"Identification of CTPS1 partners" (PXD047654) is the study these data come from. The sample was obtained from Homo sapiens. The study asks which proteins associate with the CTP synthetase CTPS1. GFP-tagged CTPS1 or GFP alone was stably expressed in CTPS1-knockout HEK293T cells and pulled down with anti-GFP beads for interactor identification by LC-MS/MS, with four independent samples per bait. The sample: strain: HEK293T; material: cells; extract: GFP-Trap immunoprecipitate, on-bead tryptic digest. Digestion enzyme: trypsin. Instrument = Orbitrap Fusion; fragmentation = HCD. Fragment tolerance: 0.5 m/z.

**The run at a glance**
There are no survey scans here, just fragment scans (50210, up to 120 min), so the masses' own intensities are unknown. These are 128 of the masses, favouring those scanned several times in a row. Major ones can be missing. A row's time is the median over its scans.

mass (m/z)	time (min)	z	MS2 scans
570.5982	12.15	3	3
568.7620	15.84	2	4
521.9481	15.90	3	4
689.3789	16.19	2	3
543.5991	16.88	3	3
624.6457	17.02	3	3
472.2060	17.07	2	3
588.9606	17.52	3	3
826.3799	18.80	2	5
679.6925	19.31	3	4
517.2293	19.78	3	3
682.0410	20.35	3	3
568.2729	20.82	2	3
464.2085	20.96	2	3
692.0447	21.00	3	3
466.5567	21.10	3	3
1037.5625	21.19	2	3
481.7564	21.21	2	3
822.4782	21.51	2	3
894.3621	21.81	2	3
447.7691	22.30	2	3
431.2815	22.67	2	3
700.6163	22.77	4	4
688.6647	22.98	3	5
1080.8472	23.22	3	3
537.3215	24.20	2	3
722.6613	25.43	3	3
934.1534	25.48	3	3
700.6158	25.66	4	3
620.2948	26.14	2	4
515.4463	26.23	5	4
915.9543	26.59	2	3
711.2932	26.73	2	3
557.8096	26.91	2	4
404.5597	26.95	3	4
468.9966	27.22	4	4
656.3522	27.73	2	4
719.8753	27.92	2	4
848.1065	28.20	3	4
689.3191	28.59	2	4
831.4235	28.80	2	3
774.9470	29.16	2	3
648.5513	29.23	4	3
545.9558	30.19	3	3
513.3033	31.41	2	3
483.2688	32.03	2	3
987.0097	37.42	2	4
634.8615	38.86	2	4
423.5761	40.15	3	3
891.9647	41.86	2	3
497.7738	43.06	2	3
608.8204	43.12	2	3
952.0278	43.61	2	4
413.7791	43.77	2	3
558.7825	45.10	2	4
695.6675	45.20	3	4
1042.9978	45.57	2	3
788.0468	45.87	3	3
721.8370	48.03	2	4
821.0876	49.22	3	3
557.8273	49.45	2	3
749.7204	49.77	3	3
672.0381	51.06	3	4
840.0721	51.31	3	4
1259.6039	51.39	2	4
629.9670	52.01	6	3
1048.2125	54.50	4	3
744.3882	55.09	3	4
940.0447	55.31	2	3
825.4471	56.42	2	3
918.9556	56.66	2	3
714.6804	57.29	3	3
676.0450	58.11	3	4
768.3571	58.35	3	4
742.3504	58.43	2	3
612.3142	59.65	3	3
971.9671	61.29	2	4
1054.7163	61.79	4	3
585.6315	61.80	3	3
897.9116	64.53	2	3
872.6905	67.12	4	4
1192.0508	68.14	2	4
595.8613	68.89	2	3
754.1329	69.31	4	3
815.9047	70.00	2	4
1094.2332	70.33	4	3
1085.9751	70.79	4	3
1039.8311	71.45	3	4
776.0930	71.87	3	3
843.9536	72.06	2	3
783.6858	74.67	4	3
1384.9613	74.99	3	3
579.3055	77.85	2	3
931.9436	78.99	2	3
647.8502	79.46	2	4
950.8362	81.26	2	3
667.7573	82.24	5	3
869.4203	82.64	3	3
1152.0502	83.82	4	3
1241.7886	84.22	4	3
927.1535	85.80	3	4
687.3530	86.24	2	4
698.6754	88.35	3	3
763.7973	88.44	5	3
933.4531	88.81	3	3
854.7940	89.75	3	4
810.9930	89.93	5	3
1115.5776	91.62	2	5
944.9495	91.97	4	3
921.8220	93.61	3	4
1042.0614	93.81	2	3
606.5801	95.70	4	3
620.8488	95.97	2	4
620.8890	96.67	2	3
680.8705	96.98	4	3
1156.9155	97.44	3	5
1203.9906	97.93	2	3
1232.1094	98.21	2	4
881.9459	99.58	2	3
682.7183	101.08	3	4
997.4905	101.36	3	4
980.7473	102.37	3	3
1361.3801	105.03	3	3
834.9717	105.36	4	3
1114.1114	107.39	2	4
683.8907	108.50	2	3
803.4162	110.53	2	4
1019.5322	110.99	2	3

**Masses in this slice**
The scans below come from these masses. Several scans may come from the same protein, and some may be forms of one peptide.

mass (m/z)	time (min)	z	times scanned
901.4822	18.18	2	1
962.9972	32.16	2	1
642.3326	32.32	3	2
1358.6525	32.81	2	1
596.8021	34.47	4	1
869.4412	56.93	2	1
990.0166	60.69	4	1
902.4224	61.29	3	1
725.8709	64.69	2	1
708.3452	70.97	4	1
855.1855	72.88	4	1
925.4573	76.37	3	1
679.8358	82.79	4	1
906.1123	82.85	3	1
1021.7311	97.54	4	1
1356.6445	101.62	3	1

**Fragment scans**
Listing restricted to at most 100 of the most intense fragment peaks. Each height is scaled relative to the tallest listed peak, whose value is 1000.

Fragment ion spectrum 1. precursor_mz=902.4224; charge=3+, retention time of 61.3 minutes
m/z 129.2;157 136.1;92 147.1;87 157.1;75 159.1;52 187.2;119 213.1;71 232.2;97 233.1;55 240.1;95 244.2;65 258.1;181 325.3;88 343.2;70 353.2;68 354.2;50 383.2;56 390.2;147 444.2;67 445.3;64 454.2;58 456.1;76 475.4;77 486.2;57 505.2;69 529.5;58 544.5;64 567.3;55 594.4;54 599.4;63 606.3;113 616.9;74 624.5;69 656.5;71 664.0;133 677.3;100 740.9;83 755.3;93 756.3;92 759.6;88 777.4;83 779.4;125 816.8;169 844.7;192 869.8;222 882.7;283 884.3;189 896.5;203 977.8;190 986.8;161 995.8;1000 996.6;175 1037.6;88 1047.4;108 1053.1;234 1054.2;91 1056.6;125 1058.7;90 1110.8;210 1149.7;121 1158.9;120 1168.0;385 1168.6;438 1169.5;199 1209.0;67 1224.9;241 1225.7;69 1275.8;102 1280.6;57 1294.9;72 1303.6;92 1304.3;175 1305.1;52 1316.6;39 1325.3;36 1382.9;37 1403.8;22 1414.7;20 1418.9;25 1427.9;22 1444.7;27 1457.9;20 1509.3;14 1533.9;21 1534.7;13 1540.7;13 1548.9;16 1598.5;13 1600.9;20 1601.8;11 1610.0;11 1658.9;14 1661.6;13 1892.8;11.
Explained peaks:
y1+: 147.1
y3+: 390.2
y4+: 505.2
y5+: 606.3
y6+: 677.3
y9+: 1056.6
y11+: 1316.6
y12+: 1444.7
y13+: 1600.9
y14++: 882.7
y15+: 1892.8
y16++: 995.8
y16+++: 664.0
y17++: 1053.1
y18++: 1110.8
y18+++: 740.9
y19++: 1168.0
y19+++: 779.4
y20++: 1224.9
y22++: 1303.6
y22+++: 869.8
b2+: 157.1
b3+: 258.1
b5+: 486.2
y16-H2O++: 986.8
b3-H2O+: 240.1
b4-H2O+: 353.2
b20-H2O++: 1149.7
a4+: 343.2
a2+ or y1-H2O+: 129.2
b14-H2O++ or y20+++: 816.8
b20++ or y19-H2O++: 1158.9
precursor-H2O+++: 896.5
Imm-Y: 136.1
y13+ isotope: 1601.8
Matches: {"VGTIDDDPEYRKFLESYATDNEK": "very strong"}

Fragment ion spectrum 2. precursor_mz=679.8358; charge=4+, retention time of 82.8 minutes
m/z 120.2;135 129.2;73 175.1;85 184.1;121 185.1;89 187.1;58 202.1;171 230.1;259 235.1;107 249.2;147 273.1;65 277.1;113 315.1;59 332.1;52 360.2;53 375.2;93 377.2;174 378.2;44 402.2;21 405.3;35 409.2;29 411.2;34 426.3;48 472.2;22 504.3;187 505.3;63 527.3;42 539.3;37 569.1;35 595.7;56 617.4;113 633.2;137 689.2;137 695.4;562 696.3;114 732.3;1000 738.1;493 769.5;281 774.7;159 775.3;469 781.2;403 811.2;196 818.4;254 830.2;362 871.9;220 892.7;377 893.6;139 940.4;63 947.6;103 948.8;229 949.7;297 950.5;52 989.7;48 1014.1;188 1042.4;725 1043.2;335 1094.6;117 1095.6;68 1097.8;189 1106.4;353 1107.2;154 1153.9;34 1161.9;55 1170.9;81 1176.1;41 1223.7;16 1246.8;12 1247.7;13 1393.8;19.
Explained peaks:
y1+: 175.1
y3+: 375.2
y4+: 504.3
y5+: 617.4
y7+: 818.4
y8+: 947.6
y9+: 1094.6
y13++: 811.2
y14++: 892.7
y14+++: 595.7
y15++: 948.8
y15+++: 633.2
y17++: 1042.4
y17+++: 695.4
y18++: 1106.4
y18+++: 738.1
y19++: 1170.9
y19+++: 781.2
y20+++: 830.2
b2+: 230.1
b3+: 377.2
b3-NH3+: 360.2
a2+: 202.1
Imm-F: 120.2
b3+ isotope: 378.2
y4+ isotope: 505.3
y9+ isotope: 1095.6
Matches: {"NDFEQGELYLREKFENSIESLR": "very strong"}

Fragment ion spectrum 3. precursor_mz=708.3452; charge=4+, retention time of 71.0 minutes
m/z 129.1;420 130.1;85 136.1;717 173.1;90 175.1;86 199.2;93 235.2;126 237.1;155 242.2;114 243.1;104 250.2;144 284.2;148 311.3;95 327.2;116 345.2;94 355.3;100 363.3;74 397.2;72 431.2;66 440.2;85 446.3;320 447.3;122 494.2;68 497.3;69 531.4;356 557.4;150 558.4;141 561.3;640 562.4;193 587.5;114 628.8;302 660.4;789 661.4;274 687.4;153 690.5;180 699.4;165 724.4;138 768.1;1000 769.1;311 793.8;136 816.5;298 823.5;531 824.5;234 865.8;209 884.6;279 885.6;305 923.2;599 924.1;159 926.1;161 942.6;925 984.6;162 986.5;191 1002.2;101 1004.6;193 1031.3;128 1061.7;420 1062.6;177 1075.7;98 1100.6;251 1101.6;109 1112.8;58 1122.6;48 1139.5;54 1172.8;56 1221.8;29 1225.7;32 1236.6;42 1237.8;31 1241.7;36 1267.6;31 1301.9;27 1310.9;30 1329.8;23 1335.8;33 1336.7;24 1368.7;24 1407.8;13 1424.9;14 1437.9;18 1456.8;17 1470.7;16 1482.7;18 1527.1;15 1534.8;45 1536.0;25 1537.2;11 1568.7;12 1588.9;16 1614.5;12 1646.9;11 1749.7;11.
Explained peaks:
y1+: 175.1
y3+: 345.2
y4+: 446.3
y5+: 561.3
y6+: 660.4
y7+: 823.5
y8+: 986.5
y9+: 1100.6
b2+: 235.2
b3+: 363.3
b6+: 724.4
b14+: 1534.8
b14++: 768.1
b15++: 816.5
b16++: 865.8
b17++: 923.2
b18++: 1004.6
y3-H2O+: 327.2
y22-H2O++: 1225.7
y3++ or b3-H2O++: 173.1
Imm-Y: 136.1
y4+ isotope: 447.3
y5+ isotope: 562.4
y6+ isotope: 661.4
y7+ isotope: 824.5
y9+ isotope: 1101.6
b14+ isotope: 1536.0
Matches: {"SM(ox)KFVDGLMIHSGDPVNYYVDTAVR": "strong"}

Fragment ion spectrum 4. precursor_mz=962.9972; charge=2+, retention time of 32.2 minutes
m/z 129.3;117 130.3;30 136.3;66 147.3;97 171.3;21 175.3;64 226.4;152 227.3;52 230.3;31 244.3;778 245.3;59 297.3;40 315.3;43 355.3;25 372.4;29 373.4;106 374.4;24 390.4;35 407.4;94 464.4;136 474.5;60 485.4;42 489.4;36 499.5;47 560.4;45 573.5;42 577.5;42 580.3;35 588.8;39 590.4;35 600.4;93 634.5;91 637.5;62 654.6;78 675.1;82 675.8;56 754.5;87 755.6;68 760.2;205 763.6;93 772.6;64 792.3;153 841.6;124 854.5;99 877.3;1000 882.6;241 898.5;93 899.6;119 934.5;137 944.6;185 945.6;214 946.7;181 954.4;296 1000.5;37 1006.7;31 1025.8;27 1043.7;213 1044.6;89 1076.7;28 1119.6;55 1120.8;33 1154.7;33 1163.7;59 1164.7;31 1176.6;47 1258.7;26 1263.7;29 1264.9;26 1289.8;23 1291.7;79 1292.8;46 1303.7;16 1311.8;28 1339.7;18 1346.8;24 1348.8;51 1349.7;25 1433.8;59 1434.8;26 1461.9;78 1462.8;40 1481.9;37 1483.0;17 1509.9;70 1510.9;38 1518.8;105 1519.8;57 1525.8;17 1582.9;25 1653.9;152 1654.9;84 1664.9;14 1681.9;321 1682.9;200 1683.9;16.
Explained peaks:
y1+: 147.3
y2+: 244.3
y3+: 407.4
y4+: 464.4
y5+: 577.5
y6+: 634.5
y9+: 946.7
y10+: 1043.7
y14++: 763.6
y15+: 1582.9
y15++: 792.3
y17++: 877.3
y18++: 934.5
b3+: 230.3
b8+: 754.5
b9+: 882.6
b11+: 1076.7
b12+: 1163.7
b13+: 1291.7
b14+: 1348.8
b14++: 675.1
b15+: 1461.9
b16+: 1518.8
b16++: 760.2
b17+: 1681.9
b17++: 841.6
y1-H2O+: 129.3
y2-H2O+: 226.4
y3-NH3+: 390.4
y5-NH3+: 560.4
y10-H2O+: 1025.8
y11-NH3+: 1154.7
b17-NH3+: 1664.9
a4+: 315.3
a5+: 372.4
a13+: 1263.7
precursor-H2O++: 954.4
Imm-Y: 136.3
y10+ isotope: 1044.6
b12+ isotope: 1164.7
b13+ isotope: 1292.8
b14+ isotope: 1349.7
b15+ isotope: 1462.8
b16+ isotope: 1519.8
b17+ isotope: 1682.9
Matches: {"GDGIGPTRQPPSQGLGYPK": "very strong"}

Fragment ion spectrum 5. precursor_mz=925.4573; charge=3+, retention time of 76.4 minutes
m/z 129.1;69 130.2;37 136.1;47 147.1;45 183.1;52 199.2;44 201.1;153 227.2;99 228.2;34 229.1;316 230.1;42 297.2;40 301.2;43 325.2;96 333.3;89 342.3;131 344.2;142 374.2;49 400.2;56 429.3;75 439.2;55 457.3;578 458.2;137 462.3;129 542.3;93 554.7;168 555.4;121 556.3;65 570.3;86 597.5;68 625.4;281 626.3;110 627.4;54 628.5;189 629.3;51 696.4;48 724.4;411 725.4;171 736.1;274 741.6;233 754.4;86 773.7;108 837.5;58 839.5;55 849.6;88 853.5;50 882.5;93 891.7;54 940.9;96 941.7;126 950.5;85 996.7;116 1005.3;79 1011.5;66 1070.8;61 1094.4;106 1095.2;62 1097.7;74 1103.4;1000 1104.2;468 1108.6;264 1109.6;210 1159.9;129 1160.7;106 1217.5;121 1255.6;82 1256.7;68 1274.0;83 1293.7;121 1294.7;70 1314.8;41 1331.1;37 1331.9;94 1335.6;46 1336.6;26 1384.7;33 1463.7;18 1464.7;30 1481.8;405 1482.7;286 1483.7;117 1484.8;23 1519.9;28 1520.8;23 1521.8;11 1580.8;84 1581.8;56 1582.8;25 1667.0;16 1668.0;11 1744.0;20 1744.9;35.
Explained peaks:
y1+: 147.1
y3+: 333.3
y4+: 462.3
y5+: 625.4
y6+: 754.4
y7+: 882.5
y8+: 1011.5
y9+: 1108.6
y10+: 1255.6
y10++: 628.5
y11+: 1384.7
y12+: 1481.8
y12++: 741.6
y13+: 1580.8
y14+: 1744.0
y15++: 940.9
y16++: 1005.3
y18++: 1103.4
y18+++: 736.1
y19++: 1159.9
y19+++: 773.7
y20++: 1217.5
y21++: 1274.0
y21+++: 849.6
y22++: 1331.1
b2+: 229.1
b3+: 342.3
b4+: 457.3
b5+: 570.3
b11+: 1293.7
b13+: 1519.9
b14+: 1667.0
b22++: 1314.8
y1-H2O+: 129.1
y12-H2O+: 1463.7
y12-NH3+: 1464.7
b4-H2O+: 439.2
a2+: 201.1
a4+: 429.3
a5+: 542.3
Imm-Y: 136.1
b4+ isotope: 458.2
y5+ isotope: 626.3
y9+ isotope: 1109.6
y10+ isotope: 1256.7
b11+ isotope: 1294.7
y12+ isotope: 1482.7
b13+ isotope: 1520.8
y13+ isotope: 1581.8
b14+ isotope: 1668.0
Matches: {"LDLDIPVQHYVPEFPEKEYEGEK": "very strong"}

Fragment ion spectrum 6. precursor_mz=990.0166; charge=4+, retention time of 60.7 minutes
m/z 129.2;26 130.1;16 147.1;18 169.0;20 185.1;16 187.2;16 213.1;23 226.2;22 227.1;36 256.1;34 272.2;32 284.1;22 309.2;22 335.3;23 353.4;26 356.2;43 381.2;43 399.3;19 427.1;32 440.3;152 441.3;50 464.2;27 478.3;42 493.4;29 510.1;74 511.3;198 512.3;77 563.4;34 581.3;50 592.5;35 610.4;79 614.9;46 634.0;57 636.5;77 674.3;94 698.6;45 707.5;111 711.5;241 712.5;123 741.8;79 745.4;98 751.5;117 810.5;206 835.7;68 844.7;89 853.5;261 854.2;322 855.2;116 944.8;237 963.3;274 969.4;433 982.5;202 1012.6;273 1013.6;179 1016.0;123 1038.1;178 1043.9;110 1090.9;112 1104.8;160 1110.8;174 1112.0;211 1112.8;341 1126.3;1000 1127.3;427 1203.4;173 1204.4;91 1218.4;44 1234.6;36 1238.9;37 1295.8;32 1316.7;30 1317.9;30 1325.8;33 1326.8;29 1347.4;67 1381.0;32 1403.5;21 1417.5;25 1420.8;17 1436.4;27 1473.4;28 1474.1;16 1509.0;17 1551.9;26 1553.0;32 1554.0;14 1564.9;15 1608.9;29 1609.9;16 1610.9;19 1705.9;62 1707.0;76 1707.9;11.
Explained peaks:
y2+: 272.2
y4+: 440.3
y5+: 511.3
y5++: 256.1
y6+: 610.4
y7+: 711.5
y8+: 810.5
y10+: 1012.6
y11++: 563.4
y13+: 1325.8
y15+: 1551.9
y16+: 1608.9
y17+: 1705.9
y17++: 853.5
b8++: 478.3
b11++: 614.9
b13++: 707.5
b18++: 963.3
b21++: 1090.9
b22++: 1126.3
b22+++: 751.5
b24++: 1203.4
b27++: 1381.0
b28+++: 944.8
b20-H2O++: 1038.1
y30+++ or b29+++: 982.5
b30+++ or y21++: 1016.0
y4+ isotope: 441.3
y5+ isotope: 512.3
y7+ isotope: 712.5
y10+ isotope: 1013.6
y13+ isotope: 1326.8
y16+ isotope: 1609.9
y17+ isotope: 1707.0
Matches: {"QERENAARGSEGKPSLTLPASAPGPEEALTTVTVAPAPR selected as M+1": "moderate", "QEREN(deam)AARGSEGKPSLTLPASAPGPEEALTTVTVAPAPR": "very weak"}

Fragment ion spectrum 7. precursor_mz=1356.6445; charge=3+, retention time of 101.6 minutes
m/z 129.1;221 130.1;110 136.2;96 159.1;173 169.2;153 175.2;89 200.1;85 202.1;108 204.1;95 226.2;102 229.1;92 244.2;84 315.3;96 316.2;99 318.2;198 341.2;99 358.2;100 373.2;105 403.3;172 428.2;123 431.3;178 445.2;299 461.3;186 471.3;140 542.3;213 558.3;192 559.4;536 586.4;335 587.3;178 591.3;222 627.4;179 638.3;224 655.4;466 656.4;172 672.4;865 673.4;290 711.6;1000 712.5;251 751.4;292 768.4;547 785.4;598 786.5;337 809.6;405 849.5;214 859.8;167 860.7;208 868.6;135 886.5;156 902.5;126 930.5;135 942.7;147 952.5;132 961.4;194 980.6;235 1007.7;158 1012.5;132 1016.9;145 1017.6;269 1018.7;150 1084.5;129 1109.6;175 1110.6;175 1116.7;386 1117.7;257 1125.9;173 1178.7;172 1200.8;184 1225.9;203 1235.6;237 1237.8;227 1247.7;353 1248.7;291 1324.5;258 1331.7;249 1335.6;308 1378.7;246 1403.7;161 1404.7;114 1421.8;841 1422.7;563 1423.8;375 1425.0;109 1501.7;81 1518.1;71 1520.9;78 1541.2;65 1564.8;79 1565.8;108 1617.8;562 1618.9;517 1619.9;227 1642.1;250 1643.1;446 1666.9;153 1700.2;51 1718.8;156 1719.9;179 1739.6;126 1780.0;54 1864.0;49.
Explained peaks:
y2+: 204.1
y4+: 461.3
y7+: 849.5
y8+: 980.6
y9+: 1109.6
y12+: 1421.8
y12++: 711.6
y13+: 1520.9
y14+: 1617.8
y14++: 809.6
y15+: 1718.8
y26++: 1564.8
y28++: 1642.1
b2+: 202.1
b3+: 316.2
b4+: 445.2
b5+: 559.4
b6+: 672.4
b7+: 785.4
b18++: 1016.9
b21++: 1225.9
y1-H2O+: 129.1
y5-H2O+: 558.3
y12-H2O+: 1403.7
b4-NH3+: 428.2
b5-NH3+: 542.3
b6-NH3+: 655.4
b7-NH3+: 768.4
b18-H2O++: 1007.7
b10-H2O+ or y18++: 1084.5
Imm-Y: 136.2
Imm-W: 159.1
b6-NH3+ isotope: 656.4
b6+ isotope: 673.4
b7+ isotope: 786.5
y12-H2O+ isotope: 1404.7
y12+ isotope: 1422.7
y14+ isotope: 1618.9
y15+ isotope: 1719.9
Matches: {"NSNENLLPGYLKPETMVMMWTPVPNTEMSWDKEGK selected as M+1": "very strong"}

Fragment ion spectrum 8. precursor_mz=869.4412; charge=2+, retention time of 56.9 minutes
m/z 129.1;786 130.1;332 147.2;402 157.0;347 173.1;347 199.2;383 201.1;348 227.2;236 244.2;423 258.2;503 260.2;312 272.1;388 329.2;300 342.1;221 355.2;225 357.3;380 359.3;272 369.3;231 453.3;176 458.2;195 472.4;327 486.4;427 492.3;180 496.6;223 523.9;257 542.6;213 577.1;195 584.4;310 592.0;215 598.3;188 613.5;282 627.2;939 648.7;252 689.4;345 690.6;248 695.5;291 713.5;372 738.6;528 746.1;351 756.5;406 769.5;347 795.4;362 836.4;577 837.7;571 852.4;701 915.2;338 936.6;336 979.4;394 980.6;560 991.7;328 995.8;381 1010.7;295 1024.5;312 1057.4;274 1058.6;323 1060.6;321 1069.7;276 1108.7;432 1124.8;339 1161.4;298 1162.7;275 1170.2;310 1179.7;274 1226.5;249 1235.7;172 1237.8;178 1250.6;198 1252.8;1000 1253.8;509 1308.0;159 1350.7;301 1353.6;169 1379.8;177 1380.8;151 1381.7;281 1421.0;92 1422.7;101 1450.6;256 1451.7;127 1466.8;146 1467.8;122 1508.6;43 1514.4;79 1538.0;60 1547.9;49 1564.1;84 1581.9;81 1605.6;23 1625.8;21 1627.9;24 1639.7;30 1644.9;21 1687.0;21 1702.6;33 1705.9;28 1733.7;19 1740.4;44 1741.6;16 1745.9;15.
Explained peaks:
y2+: 272.1
y5+: 584.4
y6+: 713.5
y9+: 1060.6
y10+: 1161.4
y12+: 1379.8
y13+: 1450.6
b3+: 359.3
b5+: 577.1
b11++: 613.5
b12+: 1353.6
b13+: 1466.8
y1-H2O+: 157.0
b3-NH3+: 342.1
a2+: 260.2
y12+ isotope: 1380.8
y13+ isotope: 1451.7
b13+ isotope: 1467.8
Matches: {"MRAAFTAFEEAQLPR": "strong"}

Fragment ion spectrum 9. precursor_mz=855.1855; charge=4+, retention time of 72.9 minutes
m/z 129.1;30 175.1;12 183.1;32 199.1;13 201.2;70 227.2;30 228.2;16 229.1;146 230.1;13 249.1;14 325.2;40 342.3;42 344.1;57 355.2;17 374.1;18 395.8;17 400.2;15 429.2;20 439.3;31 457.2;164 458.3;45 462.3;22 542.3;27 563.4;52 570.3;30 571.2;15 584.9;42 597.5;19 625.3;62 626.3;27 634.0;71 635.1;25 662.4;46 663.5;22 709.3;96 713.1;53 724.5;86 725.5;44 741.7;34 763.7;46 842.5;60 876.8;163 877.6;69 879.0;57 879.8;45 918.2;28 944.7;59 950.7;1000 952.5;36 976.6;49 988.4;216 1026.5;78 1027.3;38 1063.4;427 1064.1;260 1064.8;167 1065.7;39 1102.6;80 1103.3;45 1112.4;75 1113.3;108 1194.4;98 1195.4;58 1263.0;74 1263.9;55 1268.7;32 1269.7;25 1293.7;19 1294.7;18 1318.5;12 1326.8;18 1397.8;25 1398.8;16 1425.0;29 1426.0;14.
Relative to scan 5, this peptide measures about 643.36 Da heavier. Shared peaks include scan 5's b2+, b3+, b4+, b5+ and b11+. Moved by the same mass, divided by the ion's charge: that scan's y3+ to 976.6 (y9+ here), y5+ to 1268.7 (y11+ here), y6+ to 1397.8 (y12+ here), y12++ to 1063.4 (y18++ here), y18++ to 1425.0 (y24++ here).
Explained peaks:
y1+: 175.1
y5+: 563.4
y6+: 662.4
y9+: 976.6
y11+: 1268.7
y12+: 1397.8
y18++: 1063.4
y18+++: 709.3
y20++: 1194.4
y24++: 1425.0
y28+++: 1102.6
b2+: 229.1
b3+: 342.3
b4+: 457.2
b5+: 570.3
b11+: 1293.7
b4-H2O+: 439.3
a2+: 201.2
a5+: 542.3
y15++ or b22+++: 876.8
y6+ isotope: 663.5
y11+ isotope: 1269.7
b11+ isotope: 1294.7
y12+ isotope: 1398.8
Matches: {"LDLDIPVQHYVPEFPEKEYEGEKVSVTTR": "very strong"}

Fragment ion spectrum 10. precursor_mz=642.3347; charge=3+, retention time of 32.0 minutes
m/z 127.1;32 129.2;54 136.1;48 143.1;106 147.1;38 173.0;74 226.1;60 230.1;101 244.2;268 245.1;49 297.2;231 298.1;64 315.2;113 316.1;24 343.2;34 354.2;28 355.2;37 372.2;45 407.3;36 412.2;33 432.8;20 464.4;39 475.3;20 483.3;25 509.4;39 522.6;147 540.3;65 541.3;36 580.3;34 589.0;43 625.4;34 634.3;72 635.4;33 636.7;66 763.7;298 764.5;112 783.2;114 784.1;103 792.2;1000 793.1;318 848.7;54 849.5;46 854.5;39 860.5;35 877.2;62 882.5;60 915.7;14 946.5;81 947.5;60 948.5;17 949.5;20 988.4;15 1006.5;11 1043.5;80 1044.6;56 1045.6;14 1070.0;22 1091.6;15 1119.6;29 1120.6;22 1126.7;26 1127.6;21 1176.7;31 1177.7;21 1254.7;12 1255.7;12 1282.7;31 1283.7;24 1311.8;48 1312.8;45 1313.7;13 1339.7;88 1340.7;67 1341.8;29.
Same neutral mass as scan 4, in a different charge state and at about the same time. Recurring here: that scan's y2+, y3+, y4+, y6+, y9+, y10+, y14++ and y15++.
Explained peaks:
y1+: 147.1
y2+: 244.2
y3+: 407.3
y4+: 464.4
y6+: 634.3
y8+: 849.5
y9+: 946.5
y10+: 1043.5
y10++: 522.6
y14++: 763.7
y15++: 792.2
b2+: 173.0
b3+: 230.1
b4+: 343.2
b9+: 882.5
y1-H2O+: 129.2
y2-H2O+: 226.1
y15-H2O++: 783.2
b7-H2O+: 580.3
a4+: 315.2
a5+: 372.2
Imm-Y: 136.1
y6+ isotope: 635.4
y9+ isotope: 947.5
y10+ isotope: 1044.6
Matches: {"GDGIGPTRQPPSQGLGYPK": "very strong"}

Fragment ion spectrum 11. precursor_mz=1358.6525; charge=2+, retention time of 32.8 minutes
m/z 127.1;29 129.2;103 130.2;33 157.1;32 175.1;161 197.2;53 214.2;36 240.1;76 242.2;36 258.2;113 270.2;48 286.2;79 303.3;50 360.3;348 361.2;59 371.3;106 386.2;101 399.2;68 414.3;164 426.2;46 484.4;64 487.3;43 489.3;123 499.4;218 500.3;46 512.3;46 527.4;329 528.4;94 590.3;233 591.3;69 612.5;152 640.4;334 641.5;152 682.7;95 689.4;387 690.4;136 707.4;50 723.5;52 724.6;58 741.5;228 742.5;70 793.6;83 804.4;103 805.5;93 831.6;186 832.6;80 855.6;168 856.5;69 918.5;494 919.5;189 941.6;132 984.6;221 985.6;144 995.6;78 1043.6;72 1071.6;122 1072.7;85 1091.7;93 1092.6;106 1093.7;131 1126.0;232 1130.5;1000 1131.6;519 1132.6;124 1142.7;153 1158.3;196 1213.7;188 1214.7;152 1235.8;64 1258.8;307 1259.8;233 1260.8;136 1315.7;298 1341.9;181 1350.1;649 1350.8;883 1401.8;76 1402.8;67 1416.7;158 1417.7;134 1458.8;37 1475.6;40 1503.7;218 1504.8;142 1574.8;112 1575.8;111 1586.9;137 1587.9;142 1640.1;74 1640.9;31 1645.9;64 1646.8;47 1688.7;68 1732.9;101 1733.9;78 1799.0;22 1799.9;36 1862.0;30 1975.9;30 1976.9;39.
Explained peaks:
y1+: 175.1
y2+: 303.3
y3+: 360.3
y4+: 489.3
y5+: 590.3
y6+: 689.4
y7+: 804.4
y8+: 918.5
y10+: 1130.5
y11+: 1258.8
y12+: 1315.7
y13+: 1416.7
y14+: 1503.7
y15+: 1574.8
y16+: 1645.9
y17+: 1732.9
y18+: 1862.0
y19+: 1975.9
b2+: 258.2
b4+: 414.3
b5+: 527.4
b6+: 640.4
b7+: 741.5
b8+: 855.6
b9+: 984.6
b10+: 1071.6
b11+: 1142.7
b12+: 1213.7
b14+: 1401.8
b15+: 1458.8
b16+: 1586.9
b18+: 1799.0
y1-H2O+: 157.1
y2-NH3+: 286.2
b2-H2O+: 240.1
b7-H2O+: 723.5
b7-NH3+: 724.6
a4+: 386.2
a5+: 499.4
a6+: 612.5
a10+: 1043.6
precursor-H2O++: 1350.1
y3+ isotope: 361.2
b5+ isotope: 528.4
y5+ isotope: 591.3
b6+ isotope: 641.5
y6+ isotope: 690.4
b7+ isotope: 742.5
b8+ isotope: 856.5
y8+ isotope: 919.5
b9+ isotope: 985.6
b10+ isotope: 1072.7
y10+ isotope: 1131.6
b12+ isotope: 1214.7
y11+ isotope: 1259.8
b14+ isotope: 1402.8
y13+ isotope: 1417.7
y14+ isotope: 1504.8
y15+ isotope: 1575.8
b16+ isotope: 1587.9
y16+ isotope: 1646.8
y17+ isotope: 1733.9
y19+ isotope: 1976.9
Matches: {"KEGVILTNESAASTGQPDNDVTEGQR": "very strong"}

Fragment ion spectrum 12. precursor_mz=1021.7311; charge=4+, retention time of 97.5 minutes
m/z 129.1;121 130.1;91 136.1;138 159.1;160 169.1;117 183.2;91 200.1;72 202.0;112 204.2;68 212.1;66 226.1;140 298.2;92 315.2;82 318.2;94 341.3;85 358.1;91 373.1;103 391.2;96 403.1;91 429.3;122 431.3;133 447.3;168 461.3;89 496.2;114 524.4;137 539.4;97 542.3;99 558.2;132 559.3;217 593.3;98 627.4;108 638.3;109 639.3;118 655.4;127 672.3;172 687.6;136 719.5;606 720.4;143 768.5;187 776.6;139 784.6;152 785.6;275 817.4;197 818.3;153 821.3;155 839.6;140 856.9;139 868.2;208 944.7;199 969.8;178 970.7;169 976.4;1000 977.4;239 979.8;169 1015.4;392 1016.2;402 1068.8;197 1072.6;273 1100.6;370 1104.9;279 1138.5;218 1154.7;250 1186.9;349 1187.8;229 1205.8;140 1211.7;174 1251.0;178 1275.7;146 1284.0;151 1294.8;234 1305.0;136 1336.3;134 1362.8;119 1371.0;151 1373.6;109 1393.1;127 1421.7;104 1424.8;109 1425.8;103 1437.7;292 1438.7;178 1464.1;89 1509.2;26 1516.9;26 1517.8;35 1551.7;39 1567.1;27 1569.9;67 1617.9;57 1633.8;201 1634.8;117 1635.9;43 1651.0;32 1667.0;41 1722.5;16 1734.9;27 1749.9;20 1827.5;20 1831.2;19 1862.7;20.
Explained peaks:
y2+: 204.2
y4+: 461.3
y12+: 1437.7
y12++: 719.5
y14+: 1633.8
y15+: 1734.9
y15++: 868.2
y23++: 1371.0
y28+++: 1100.6
b2+: 202.0
b5+: 559.3
b6+: 672.3
b14+: 1569.9
b18++: 1016.2
b28++: 1617.9
y1-H2O+: 129.1
y3-H2O+: 315.2
b3-H2O+: 298.2
b5-NH3+: 542.3
b6-NH3+: 655.4
b7-NH3+: 768.5
b14-H2O+: 1551.7
b7+ or b14++: 785.6
Imm-Y: 136.1
Imm-W: 159.1
y12+ isotope: 1438.7
y14+ isotope: 1634.8
Matches: {"NSNENLLPGYLKPETMVMMWTPVPNTEM(ox)SWDKEGK selected as M+1": "strong", "NSNENLLPGYLKPETMVMMWTPVPNTEMSW(ox)DKEGK selected as M+1": "very weak"}

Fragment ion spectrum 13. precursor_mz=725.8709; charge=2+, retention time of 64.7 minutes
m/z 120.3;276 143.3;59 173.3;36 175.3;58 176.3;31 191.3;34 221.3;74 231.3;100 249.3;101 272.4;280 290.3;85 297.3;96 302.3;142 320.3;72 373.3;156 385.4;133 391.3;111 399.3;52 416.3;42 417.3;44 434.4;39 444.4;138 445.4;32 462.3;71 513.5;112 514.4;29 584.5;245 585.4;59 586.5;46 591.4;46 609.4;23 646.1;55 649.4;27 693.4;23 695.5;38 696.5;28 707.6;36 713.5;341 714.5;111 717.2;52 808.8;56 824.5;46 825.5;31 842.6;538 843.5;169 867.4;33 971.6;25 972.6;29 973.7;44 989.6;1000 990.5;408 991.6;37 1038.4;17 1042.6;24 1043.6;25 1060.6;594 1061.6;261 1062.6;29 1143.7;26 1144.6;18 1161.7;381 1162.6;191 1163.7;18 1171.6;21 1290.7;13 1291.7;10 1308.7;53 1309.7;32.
Against scan 8, the neutral mass is about 287.14 Da lighter. The peaks in common include scan 8's y2+, y5+, y6+, y9+ and y10+. Moved by the same mass: that scan's b5+ to 290.3 (b3+ here).
Explained peaks:
y1+: 175.3
y2+: 272.4
y3+: 385.4
y4+: 513.5
y5+: 584.5
y6+: 713.5
y7+: 842.6
y8+: 989.6
y9+: 1060.6
y10+: 1161.7
y11+: 1308.7
b2+: 143.3
b3+: 290.3
b4+: 391.3
b5+: 462.3
b6+: 609.4
b8+: 867.4
y6-H2O+: 695.5
y7-H2O+: 824.5
y8-H2O+: 971.6
y8-NH3+: 972.6
y9-H2O+: 1042.6
y9-NH3+: 1043.6
y10-H2O+: 1143.7
y11-H2O+: 1290.7
b4-H2O+: 373.3
b5-H2O+: 444.4
b6-H2O+: 591.4
a5+: 434.4
precursor-H2O++: 717.2
Imm-F: 120.3
y4+ isotope: 514.4
y5+ isotope: 585.4
y6+ isotope: 714.5
y7+ isotope: 843.5
y8+ isotope: 990.5
y9+ isotope: 1061.6
y11+ isotope: 1309.7
Matches: {"AAFTAFEEAQLPR": "very strong"}

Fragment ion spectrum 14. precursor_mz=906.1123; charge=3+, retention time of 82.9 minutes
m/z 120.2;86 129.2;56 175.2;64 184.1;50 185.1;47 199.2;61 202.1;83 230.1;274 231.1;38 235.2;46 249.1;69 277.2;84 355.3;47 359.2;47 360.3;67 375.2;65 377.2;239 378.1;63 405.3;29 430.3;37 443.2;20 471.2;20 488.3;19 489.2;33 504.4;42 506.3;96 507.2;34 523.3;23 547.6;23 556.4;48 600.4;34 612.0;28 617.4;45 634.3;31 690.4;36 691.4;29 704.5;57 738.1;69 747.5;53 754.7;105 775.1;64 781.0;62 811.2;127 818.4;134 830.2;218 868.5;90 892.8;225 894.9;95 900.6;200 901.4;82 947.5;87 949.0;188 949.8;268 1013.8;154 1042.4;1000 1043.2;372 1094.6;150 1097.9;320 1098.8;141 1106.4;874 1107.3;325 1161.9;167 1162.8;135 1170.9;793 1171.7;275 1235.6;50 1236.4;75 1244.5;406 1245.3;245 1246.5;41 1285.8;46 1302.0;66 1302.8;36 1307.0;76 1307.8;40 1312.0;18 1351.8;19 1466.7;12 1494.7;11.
Same neutral mass as scan 2, at another charge and at about the same time. The peaks in common include that scan's y9+, y13++, y14++, y15++, y17++, y18++, y19++ and y20+++.
Explained peaks:
y1+: 175.2
y3+: 375.2
y4+: 504.4
y5+: 617.4
y6+: 704.5
y7+: 818.4
y8+: 947.5
y9+: 1094.6
y10++: 612.0
y11+: 1351.8
y12++: 754.7
y13++: 811.2
y14++: 892.8
y15++: 949.0
y16++: 1013.8
y17++: 1042.4
y18++: 1106.4
y19++: 1170.9
y20++: 1244.5
y20+++: 830.2
y21++: 1302.0
y21+++: 868.5
b2+: 230.1
b3+: 377.2
b4+: 506.3
b5+: 634.3
b12+: 1494.7
b15++: 949.8
b19++: 1171.7
y5-NH3+: 600.4
b3-H2O+: 359.2
b3-NH3+: 360.3
b4-NH3+: 489.2
a2+: 202.1
Imm-F: 120.2
b3+ isotope: 378.1
b4+ isotope: 507.2
Matches: {"NDFEQGELYLREKFENSIESLR": "very strong"}

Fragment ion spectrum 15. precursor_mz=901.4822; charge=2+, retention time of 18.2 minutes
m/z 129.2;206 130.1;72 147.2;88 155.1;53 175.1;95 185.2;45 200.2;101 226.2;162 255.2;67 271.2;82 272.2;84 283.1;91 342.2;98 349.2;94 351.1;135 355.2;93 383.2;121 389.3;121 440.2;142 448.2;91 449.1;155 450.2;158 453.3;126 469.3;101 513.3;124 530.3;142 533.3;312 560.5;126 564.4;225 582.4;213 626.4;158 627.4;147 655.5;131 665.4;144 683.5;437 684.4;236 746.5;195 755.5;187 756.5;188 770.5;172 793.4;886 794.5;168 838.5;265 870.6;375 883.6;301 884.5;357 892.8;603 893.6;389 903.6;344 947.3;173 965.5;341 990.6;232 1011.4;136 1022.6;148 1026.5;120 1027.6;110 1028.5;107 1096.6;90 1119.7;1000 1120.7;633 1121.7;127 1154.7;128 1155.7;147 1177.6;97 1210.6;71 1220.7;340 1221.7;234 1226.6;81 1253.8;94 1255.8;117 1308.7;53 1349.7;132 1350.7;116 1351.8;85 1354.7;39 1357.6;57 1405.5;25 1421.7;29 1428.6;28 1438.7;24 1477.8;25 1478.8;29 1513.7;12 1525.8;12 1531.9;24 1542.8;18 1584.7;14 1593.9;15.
Explained peaks:
y1+: 175.1
y2+: 272.2
y4+: 440.2
y10+: 1022.6
y11+: 1119.7
y11++: 560.5
y12+: 1220.7
y13+: 1349.7
y14+: 1477.8
b5+: 453.3
b6+: 582.4
b7+: 683.5
y2-NH3+: 255.2
b6-H2O+: 564.4
b7-H2O+: 665.4
b16-NH3+: 1513.7
a3+: 200.2
a7+: 655.5
precursor-H2O++: 892.8
b7+ isotope: 684.4
y11+ isotope: 1120.7
y12+ isotope: 1221.7
y13+ isotope: 1350.7
y14+ isotope: 1478.8
Matches: {"LGGPKETPPNGNLSPAPR": "strong"}

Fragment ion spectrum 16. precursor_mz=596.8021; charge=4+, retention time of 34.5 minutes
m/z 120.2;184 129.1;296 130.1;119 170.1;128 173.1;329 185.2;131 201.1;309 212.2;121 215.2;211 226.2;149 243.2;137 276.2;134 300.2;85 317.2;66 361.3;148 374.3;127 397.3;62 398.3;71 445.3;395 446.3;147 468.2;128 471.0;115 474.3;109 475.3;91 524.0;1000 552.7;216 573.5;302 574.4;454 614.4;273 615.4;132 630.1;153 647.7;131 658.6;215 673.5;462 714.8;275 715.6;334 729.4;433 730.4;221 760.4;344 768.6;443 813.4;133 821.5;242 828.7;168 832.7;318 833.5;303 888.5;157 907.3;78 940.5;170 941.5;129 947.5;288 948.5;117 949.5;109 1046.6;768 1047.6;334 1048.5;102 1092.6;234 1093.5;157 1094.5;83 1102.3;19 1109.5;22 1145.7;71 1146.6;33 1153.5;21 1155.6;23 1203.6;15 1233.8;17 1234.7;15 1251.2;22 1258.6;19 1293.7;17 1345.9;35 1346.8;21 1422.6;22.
Explained peaks:
y8+: 821.5
y9+: 949.5
y10+: 1046.6
y10++: 524.0
y11+: 1145.7
y11++: 573.5
y12+: 1258.6
y12++: 630.1
y13+: 1345.9
y13++: 673.5
y16++: 828.7
y16+++: 552.7
y21++: 1092.6
b2+: 201.1
b6+: 614.4
b7+: 729.4
b9+: 940.5
b9++: 471.0
b19++: 947.5
y1-H2O+: 129.1
y4-NH3+: 474.3
b11-NH3+: 1109.5
a2+: 173.1
b6+ isotope: 615.4
b7+ isotope: 730.4
b9+ isotope: 941.5
y10+ isotope: 1047.6
y11+ isotope: 1146.6
y13+ isotope: 1346.8
Matches: {"AENKGNDPNVSLVPKDGTGWASK": "very strong"}

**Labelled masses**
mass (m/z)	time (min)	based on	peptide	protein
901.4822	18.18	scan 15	LGGPKETPPNGNLSPAPR	PRRC2A
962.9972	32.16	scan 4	GDGIGPTRQPPSQGLGYPK	PRRC2A
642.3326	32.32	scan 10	GDGIGPTRQPPSQGLGYPK	PRRC2A
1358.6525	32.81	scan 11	KEGVILTNESAASTGQPDNDVTEGQR	NSUN2
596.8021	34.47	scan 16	AENKGNDPNVSLVPKDGTGWASK	PRRC2A
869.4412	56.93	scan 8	MRAAFTAFEEAQLPR	CCDC124
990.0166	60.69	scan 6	QERENAARGSEGKPSLTLPASAPGPEEALTTVTVAPAPR selected as M+1 (uncertain)	PRRC2A, if the peptide is right
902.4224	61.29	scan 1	VGTIDDDPEYRKFLESYATDNEK	UPF3B
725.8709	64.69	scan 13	AAFTAFEEAQLPR	CCDC124
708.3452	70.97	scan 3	SM(ox)KFVDGLMIHSGDPVNYYVDTAVR	RPS3
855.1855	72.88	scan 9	LDLDIPVQHYVPEFPEKEYEGEKVSVTTR	LACTB
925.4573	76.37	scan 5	LDLDIPVQHYVPEFPEKEYEGEK	LACTB
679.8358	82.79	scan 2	NDFEQGELYLREKFENSIESLR	LACTB
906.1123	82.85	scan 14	NDFEQGELYLREKFENSIESLR	LACTB
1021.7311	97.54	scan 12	NSNENLLPGYLKPETMVMMWTPVPNTEM(ox)SWDKEGK selected as M+1 (site uncertain)	LACTB
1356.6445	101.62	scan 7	NSNENLLPGYLKPETMVMMWTPVPNTEMSWDKEGK selected as M+1	LACTB

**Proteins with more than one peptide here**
- Scans 2, 5, 7, 9, 12 and 14: 4 peptides of Serine beta-lactamase-like protein LACTB, mitochondrial (LACTB, P83111). These scans cover residues 183-211, 285-306 and 425-459 of its 547 residues.
- Scans 4, 10, 15 and 16: 3 peptides of Protein PRRC2A (PRRC2A, P48634). These scans cover residues 67-89, 620-638 and 991-1008 of its 2157 residues. Scan 6 may belong here too.
- Scans 8 and 13: 2 peptides of Coiled-coil domain-containing protein 124 (CCDC124, Q96CT7). These scans cover residues 169-183 of its 223 residues.